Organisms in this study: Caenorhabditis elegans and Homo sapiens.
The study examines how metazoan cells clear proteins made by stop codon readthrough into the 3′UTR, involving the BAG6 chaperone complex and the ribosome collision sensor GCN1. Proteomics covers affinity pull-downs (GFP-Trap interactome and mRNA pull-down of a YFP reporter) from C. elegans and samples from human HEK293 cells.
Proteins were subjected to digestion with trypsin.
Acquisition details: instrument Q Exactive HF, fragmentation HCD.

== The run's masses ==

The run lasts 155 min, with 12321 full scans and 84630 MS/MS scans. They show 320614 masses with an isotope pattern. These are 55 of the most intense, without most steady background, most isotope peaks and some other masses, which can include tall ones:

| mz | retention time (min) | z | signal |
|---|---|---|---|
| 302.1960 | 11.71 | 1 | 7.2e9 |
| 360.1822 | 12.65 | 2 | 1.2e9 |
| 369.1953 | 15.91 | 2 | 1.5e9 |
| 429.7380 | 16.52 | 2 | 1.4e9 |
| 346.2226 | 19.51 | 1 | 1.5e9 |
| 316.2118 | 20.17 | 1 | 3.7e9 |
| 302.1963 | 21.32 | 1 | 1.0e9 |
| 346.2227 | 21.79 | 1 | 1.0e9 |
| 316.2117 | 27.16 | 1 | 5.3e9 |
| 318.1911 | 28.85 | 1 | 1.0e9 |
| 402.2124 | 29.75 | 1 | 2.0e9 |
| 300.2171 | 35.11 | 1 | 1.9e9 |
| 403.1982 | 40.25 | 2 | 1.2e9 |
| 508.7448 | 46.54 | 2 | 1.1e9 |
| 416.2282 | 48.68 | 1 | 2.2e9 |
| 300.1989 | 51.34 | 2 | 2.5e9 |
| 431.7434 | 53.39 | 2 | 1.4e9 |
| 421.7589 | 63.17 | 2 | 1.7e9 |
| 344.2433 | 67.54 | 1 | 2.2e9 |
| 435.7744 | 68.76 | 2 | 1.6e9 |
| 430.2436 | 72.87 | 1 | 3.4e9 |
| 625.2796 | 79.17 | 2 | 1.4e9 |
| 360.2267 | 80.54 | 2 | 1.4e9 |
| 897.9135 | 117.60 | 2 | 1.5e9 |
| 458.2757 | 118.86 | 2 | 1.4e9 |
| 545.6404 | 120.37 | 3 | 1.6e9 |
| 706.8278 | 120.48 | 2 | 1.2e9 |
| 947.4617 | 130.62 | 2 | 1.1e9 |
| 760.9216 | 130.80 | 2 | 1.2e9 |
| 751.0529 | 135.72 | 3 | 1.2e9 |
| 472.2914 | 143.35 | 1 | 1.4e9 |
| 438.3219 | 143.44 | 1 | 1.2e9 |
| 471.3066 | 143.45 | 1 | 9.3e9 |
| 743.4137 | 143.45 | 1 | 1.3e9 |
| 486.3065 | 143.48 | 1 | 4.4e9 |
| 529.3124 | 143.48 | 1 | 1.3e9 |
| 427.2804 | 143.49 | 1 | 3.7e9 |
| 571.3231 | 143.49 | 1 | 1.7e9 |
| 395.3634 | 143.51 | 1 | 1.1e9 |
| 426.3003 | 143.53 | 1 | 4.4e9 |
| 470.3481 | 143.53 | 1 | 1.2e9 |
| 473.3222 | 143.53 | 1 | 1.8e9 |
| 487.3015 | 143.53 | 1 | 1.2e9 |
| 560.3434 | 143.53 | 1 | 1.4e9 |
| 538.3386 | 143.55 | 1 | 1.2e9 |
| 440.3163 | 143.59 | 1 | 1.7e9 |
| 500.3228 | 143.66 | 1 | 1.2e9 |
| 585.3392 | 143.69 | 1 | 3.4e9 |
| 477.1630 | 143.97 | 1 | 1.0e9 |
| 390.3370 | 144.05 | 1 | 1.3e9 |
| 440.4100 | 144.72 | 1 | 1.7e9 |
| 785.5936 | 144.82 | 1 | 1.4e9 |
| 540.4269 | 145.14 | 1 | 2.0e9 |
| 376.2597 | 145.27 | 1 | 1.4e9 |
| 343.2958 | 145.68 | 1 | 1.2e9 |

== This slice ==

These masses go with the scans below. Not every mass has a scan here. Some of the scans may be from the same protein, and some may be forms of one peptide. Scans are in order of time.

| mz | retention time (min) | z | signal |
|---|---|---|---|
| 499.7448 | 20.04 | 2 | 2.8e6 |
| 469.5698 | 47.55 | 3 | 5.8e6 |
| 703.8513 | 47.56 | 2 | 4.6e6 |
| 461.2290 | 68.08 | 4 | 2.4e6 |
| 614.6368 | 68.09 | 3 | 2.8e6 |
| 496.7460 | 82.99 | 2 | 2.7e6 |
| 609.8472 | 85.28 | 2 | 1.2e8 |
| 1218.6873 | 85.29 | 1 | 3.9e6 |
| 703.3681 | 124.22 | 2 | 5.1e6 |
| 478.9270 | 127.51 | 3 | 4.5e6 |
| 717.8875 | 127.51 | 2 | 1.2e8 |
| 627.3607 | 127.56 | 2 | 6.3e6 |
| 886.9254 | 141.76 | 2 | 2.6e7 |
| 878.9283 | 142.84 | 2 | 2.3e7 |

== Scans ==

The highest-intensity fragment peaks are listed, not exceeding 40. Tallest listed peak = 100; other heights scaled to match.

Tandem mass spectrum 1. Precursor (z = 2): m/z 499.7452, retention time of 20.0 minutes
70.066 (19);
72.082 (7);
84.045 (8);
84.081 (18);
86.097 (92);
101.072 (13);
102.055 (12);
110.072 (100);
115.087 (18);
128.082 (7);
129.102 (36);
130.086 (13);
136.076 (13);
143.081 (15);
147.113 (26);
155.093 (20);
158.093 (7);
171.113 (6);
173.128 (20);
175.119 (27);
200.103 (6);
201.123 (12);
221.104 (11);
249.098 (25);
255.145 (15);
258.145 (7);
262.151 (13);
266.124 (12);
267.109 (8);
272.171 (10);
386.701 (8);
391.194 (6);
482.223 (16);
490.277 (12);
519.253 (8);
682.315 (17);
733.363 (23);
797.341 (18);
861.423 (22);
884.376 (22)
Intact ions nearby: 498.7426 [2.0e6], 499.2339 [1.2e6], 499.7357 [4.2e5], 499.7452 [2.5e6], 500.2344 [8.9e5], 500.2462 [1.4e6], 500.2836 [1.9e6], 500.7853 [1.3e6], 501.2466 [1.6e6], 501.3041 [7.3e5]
Match: HQNEAFPR
Confidence: 99%
Ions assigned: y1+ 175.119, y2+ 272.171, y4+ 490.277, y6+ 733.363, y7+ 861.423, b2+ 266.124, y1-NH3+ 158.093, y2-NH3+ 255.145, b2-NH3+ 249.098, Imm-P 70.066, Imm-E-H2O 84.045, Imm-Q 101.072, Imm-E 102.055, Imm-H 110.072

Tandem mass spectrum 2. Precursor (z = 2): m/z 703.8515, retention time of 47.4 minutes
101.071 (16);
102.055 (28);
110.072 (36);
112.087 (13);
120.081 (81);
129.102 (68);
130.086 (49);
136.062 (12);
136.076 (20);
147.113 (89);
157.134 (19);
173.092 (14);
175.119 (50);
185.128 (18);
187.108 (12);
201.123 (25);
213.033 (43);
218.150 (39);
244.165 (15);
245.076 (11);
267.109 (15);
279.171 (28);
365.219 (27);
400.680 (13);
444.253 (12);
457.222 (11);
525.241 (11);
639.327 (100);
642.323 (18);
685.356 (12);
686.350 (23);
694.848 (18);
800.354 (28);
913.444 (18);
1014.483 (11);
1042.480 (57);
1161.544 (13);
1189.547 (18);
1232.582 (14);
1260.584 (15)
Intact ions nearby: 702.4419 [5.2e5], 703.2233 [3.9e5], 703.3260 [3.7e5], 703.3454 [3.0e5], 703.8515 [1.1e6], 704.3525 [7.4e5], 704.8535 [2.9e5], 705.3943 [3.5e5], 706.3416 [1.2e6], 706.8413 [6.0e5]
Match: EREQQELEFAK
Confidence: 99%
Ions assigned: y1+ 147.113, y2+ 218.150, y3+ 365.219, y10++ 639.327, b6+ 800.354, b6++ 400.680, b7+ 913.444, b7++ 457.222, b8+ 1042.480, b9+ 1189.547, b10+ 1260.584, y1-H2O+ 129.102, y1-NH3+ 130.086, y2-NH3+ 201.123, b4-H2O+ 525.241, a1+ 102.055, a8+ 1014.483, prec-H2O++ 694.848, Imm-Q 101.071, Imm-R-NH3 112.087, Imm-F 120.081

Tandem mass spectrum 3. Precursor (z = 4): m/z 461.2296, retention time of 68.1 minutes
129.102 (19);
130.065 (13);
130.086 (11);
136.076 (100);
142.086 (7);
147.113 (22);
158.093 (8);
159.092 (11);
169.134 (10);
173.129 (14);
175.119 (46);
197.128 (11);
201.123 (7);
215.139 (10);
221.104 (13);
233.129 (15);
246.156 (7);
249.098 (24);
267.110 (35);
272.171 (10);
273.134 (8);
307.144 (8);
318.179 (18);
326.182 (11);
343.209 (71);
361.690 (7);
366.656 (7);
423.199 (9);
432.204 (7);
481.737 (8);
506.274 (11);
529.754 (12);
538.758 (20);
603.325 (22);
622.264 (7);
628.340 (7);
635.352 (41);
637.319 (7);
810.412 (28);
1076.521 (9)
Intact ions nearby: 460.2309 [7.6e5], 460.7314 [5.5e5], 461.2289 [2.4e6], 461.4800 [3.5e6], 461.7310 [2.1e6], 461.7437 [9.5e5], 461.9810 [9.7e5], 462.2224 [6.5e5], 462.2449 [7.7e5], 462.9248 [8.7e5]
Match: EHPDRDLVNYPYPAR
Confidence: 99%
Ions assigned: y1+ 175.119, y2+ 246.156, y3+ 343.209, y4+ 506.274, y5+ 603.325, b2+ 267.110, b7++ 432.204, b8++ 481.737, b9+ 1076.521, b9++ 538.758, y1-NH3+ 158.093, y3-NH3+ 326.182, b2-H2O+ 249.098, b6-H2O++ 366.656, b7-H2O++ 423.199, b9-H2O++ 529.754, Imm-Y 136.076

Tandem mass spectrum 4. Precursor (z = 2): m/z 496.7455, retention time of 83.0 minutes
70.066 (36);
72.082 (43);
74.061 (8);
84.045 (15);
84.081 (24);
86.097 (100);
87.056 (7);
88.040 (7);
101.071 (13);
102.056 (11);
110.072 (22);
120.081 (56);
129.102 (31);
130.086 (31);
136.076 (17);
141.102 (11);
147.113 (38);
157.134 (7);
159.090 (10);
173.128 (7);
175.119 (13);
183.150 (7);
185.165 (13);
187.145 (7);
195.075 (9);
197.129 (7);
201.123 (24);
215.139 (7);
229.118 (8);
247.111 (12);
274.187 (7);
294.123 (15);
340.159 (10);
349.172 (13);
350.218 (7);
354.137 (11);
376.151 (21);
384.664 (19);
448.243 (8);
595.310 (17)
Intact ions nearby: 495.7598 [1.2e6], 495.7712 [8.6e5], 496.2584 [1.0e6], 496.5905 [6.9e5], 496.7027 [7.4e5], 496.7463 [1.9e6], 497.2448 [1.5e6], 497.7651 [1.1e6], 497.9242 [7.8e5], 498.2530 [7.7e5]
Match: NPWFVSDK
Confidence: 99%
Ions assigned: y1+ 147.113, y3+ 349.172, y4+ 448.243, y5+ 595.310, y1-H2O+ 129.102, y1-NH3+ 130.086, b2-NH3+ 195.075, a1+ 87.056, Imm-P 70.066, Imm-V 72.082, Imm-K-NH3 84.081, Imm-D 88.040, Imm-F 120.081, Imm-W 159.090

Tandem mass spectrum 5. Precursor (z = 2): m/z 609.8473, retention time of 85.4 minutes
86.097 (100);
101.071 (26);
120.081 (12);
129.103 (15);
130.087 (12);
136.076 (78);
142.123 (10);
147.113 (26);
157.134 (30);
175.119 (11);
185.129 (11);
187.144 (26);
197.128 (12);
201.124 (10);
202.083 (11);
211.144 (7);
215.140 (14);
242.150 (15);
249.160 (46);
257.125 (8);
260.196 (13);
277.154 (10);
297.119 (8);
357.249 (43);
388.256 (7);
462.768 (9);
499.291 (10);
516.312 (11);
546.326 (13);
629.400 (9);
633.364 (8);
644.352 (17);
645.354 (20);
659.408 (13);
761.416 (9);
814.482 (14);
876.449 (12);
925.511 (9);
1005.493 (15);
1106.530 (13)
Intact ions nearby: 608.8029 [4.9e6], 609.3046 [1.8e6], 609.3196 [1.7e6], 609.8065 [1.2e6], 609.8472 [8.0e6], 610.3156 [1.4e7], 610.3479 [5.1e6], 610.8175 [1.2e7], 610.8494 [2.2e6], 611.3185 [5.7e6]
Match: YLQNAIQQLK
Confidence: 99%
Ions assigned: y1+ 147.113, y2+ 260.196, y3+ 388.256, y4+ 516.312, y5+ 629.400, y7+ 814.482, b2+ 277.154, y1-H2O+ 129.103, y1-NH3+ 130.087, y4-NH3+ 499.291, y8-NH3+ 925.511, a2+ 249.160, internal AI-CO 157.134, internal AI 185.129, internal LQ 242.150, internal QQ 257.125, Imm-L/I 86.097, Imm-Q 101.071, Imm-Y 136.076
Further peaks fit a co-eluting peptide: ITEDGAFEPLK (2+), giving b2+ 215.140, y3+ 357.249, y5+ 633.364, y7+ 761.416, y8+ 876.449, y9+ 1005.493, y10+ 1106.530

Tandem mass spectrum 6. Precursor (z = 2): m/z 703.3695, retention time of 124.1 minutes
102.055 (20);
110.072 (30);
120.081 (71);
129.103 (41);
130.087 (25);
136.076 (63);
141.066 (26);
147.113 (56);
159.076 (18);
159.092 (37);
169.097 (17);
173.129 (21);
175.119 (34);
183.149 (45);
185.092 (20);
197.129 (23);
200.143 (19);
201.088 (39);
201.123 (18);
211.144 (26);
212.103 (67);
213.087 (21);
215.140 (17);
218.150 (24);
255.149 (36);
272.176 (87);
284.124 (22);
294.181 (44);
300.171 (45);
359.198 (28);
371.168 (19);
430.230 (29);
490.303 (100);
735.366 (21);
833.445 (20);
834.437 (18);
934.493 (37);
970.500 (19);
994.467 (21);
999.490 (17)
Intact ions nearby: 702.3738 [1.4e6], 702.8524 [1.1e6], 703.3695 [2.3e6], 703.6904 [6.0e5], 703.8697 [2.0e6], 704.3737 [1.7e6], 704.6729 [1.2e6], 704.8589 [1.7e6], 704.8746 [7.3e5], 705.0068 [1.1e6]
Match: LSPLC[Carbamidomethyl]VAFSPDAK at M+1
Confidence: 99%
Ions assigned: y1+ 147.113, y2+ 218.150, y4+ 430.230, y7+ 735.366, y8+ 834.437, y9+ 994.467, b2+ 201.123, y1-H2O+ 129.103, y1-NH3+ 130.087, a2+ 173.129, internal PDA 284.124, Imm-F 120.081

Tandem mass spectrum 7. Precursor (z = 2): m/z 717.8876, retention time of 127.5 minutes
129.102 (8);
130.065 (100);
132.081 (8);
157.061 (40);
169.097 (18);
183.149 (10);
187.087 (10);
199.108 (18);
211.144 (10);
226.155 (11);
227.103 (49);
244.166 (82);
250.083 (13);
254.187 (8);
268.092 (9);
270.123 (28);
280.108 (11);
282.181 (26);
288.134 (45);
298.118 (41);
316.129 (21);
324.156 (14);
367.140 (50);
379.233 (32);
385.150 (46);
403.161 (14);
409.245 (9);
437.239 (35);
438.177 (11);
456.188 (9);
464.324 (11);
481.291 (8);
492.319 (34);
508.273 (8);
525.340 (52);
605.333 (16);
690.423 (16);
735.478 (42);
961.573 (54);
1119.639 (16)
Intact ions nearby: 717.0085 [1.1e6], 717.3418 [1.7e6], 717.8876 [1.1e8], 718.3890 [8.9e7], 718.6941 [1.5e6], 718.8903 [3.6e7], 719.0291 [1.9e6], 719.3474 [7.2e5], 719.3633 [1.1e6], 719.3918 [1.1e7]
Match: EWSAPEPLPAIPK
Confidence: 99%
Ions assigned: y2+ 244.166, y5+ 525.340, y7+ 735.478, y9+ 961.573, y9++ 481.291, y11+ 1119.639, b2+ 316.129, b3+ 403.161, y1-H2O+ 129.102, y2-H2O+ 226.155, b2-H2O+ 298.118, b3-H2O+ 385.150, b4-H2O+ 456.188, a2+ 288.134, internal AP 169.097, internal PL-CO 183.149, internal PE-CO 199.108, internal PL 211.144, internal PE 227.103, internal LPA 282.181, internal PEP 324.156, internal PLPA 379.233, internal PEPL 437.239, internal PLPAI 492.319, internal PEPLPA 605.333

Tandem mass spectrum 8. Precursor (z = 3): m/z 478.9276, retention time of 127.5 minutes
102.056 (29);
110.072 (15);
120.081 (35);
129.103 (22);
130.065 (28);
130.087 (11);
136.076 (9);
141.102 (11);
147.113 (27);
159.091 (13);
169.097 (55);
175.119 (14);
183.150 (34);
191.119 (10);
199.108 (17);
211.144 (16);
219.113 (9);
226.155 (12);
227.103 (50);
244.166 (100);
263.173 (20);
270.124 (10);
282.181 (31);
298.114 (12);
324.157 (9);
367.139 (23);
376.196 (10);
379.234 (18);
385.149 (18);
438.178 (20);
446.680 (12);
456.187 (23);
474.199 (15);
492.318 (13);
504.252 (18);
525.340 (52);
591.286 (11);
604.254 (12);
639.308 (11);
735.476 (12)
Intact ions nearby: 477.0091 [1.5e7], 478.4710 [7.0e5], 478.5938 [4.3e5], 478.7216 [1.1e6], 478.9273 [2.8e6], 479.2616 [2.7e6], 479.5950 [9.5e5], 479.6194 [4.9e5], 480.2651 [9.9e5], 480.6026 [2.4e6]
Same neutral mass as scan 7, at another charge and at about the same time. Shared peaks include scan 7's y2+, y5+ and y7+.
Match: EWSAPEPLPAIPK
Confidence: 90%
Ions assigned: y1+ 147.113, y2+ 244.166, y5+ 525.340, y5++ 263.173, y7+ 735.476, b4+ 474.199, y1-H2O+ 129.103, y1-NH3+ 130.087, y2-H2O+ 226.155, b3-H2O+ 385.149, b4-H2O+ 456.187, a1+ 102.056, internal LPA 282.181, internal PEP 324.157, internal PLPA 379.234, internal PLPAI 492.318, Imm-W 159.091

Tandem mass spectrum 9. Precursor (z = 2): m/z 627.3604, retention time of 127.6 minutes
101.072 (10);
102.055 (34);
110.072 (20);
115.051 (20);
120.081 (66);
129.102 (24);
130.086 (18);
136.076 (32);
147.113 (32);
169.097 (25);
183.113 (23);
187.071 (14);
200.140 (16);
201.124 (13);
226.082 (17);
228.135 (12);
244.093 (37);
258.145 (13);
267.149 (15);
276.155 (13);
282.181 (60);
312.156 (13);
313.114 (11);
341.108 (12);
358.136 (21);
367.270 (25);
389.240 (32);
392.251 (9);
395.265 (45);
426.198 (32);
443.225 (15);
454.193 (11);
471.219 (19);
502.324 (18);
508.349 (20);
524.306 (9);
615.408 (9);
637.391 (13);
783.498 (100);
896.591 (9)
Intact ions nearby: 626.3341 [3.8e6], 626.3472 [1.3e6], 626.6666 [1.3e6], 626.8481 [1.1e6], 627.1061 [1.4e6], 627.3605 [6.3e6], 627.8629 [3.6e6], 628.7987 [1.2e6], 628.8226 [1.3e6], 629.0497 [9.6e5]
Match: GGENLPALILEK
Confidence: 99%
Ions assigned: y1+ 147.113, y2+ 276.155, y3+ 389.240, y4+ 502.324, y5+ 615.408, y7+ 783.498, y7++ 392.251, b2+ 115.051, b3+ 244.093, b4+ 358.136, b5+ 471.219, y1-H2O+ 129.102, y1-NH3+ 130.086, y2-H2O+ 258.145, b3-H2O+ 226.082, b4-NH3+ 341.108, b5-NH3+ 454.193, a5+ 443.225, internal PA 169.097, internal GE 187.071, internal NL-CO 200.140, internal NL 228.135, internal LPA 282.181, internal LPAL 395.265, internal PALIL 508.349, internal PALILE 637.391, Imm-E 102.055

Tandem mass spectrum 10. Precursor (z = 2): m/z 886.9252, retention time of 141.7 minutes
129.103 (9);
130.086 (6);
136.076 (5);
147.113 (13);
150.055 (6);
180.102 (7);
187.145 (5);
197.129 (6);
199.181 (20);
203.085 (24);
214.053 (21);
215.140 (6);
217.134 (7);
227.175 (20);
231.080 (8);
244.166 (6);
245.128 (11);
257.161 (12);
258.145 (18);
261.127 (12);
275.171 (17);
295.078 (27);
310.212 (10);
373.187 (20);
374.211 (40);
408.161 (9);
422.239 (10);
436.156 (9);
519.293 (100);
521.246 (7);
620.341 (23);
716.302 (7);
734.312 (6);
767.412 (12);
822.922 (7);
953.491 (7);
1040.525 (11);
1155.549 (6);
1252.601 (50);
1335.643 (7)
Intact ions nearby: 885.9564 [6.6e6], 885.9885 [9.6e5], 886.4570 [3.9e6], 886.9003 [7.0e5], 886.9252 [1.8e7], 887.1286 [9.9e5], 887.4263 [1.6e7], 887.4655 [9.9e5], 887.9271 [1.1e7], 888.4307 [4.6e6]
Match: LLM[Oxidation]M[Oxidation]PDSWFTPFQK
Confidence: 99%
Ions assigned: y1+ 147.113, y2+ 275.171, y3+ 422.239, y4+ 519.293, y5+ 620.341, y6+ 767.412, y7+ 953.491, y8+ 1040.525, y9+ 1155.549, y10+ 1252.601, b2+ 227.175, b3+ 374.211, b4+ 521.246, y1-H2O+ 129.103, y1-NH3+ 130.086, y2-H2O+ 257.161, y2-NH3+ 258.145, y11-CH4SO+ 1335.643, b3-CH4SO+ 310.212, a2+ 199.181, internal PF-CO 217.134, internal PF 245.128, internal LM[Oxidation] 261.127, internal M[Oxidation]M[Oxidation] 295.078, internal PFQ 373.187, internal LM[Oxidation]M[Oxidation] 408.161, internal PDSWFT 734.312

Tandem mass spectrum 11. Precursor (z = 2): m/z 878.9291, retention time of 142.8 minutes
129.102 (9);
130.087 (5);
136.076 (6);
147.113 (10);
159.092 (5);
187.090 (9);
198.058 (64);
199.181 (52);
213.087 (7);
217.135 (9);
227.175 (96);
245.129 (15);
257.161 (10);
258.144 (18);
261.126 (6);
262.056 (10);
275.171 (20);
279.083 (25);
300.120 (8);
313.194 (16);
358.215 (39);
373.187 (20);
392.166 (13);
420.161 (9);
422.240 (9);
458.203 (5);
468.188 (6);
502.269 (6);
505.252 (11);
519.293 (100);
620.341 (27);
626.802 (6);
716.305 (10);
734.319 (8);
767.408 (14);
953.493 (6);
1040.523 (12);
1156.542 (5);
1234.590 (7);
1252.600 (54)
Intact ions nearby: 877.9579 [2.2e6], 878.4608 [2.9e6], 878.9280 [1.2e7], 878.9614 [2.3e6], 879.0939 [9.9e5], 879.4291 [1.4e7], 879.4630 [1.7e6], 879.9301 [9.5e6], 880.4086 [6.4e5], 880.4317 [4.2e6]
Compared with scan 10, the neutral mass is about 15.99 Da lighter. Recurring here: scan 10's y2+, y3+, y4+, y5+, y6+, y7+, y8+ and y10+. Moved by the same mass: scan 10's b3+ to 358.215, b4+ to 505.252.
Match: LLMM[Oxidation]PDSWFTPFQK
Confidence: 98%
Ions assigned: y1+ 147.113, y2+ 275.171, y3+ 422.240, y4+ 519.293, y5+ 620.341, y6+ 767.408, y7+ 953.493, y8+ 1040.523, y10+ 1252.600, y10++ 626.802, b2+ 227.175, b3+ 358.215, b4+ 505.252, y1-H2O+ 129.102, y1-NH3+ 130.087, y2-H2O+ 257.161, y2-NH3+ 258.144, y4-NH3+ 502.269, y10-H2O+ 1234.590, a2+ 199.181, internal PD 213.087, internal PF-CO 217.135, internal PF 245.129, internal MM[Oxidation] 279.083, internal PDS 300.120, internal PFQ 373.187, internal LMM[Oxidation] 392.166, internal PDSWFT 734.319, Imm-W 159.092

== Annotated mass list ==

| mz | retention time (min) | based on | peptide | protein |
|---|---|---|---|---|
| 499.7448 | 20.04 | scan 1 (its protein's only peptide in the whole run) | HQNEAFPR | mcat-1 (rests on one peptide) |
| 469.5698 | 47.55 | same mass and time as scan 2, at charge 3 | EREQQELEFAK | rpn-3 |
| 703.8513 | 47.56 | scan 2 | EREQQELEFAK | rpn-3 |
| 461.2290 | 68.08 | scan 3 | EHPDRDLVNYPYPAR | asb-2 |
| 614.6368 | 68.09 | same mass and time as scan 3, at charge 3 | EHPDRDLVNYPYPAR | asb-2 |
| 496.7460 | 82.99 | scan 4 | NPWFVSDK | acp-1 |
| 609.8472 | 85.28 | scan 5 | YLQNAIQQLK | asb-2 |
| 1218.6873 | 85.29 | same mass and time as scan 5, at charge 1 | YLQNAIQQLK | asb-2 |
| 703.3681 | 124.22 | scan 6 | LSPLC[Carbamidomethyl]VAFSPDAK at M+1 | WD_REPEATS_REGION domain-containing protein (A9D0C6) |
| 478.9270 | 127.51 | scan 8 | EWSAPEPLPAIPK | asb-2 |
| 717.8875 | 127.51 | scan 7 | EWSAPEPLPAIPK | asb-2 |
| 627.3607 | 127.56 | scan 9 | GGENLPALILEK | acp-1 |
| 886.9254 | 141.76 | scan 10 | LLM[Oxidation]M[Oxidation]PDSWFTPFQK | asb-2 |
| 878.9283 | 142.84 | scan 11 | LLMM[Oxidation]PDSWFTPFQK | asb-2 |

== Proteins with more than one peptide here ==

- Scans 3, 5, 7, 8, 10 and 11: 4 peptides of ATP synthase F(0) complex subunit B2, mitochondrial (asb-2, Q19126). These scans cover residues 70-82, 86-100, 109-122 and 290-299 of its 305 residues.
- Scans 4 and 9: 2 peptides of Putative acid phosphatase 1 (acp-1, Q23534). These scans cover residues 157-164 and 180-191 of its 426 residues.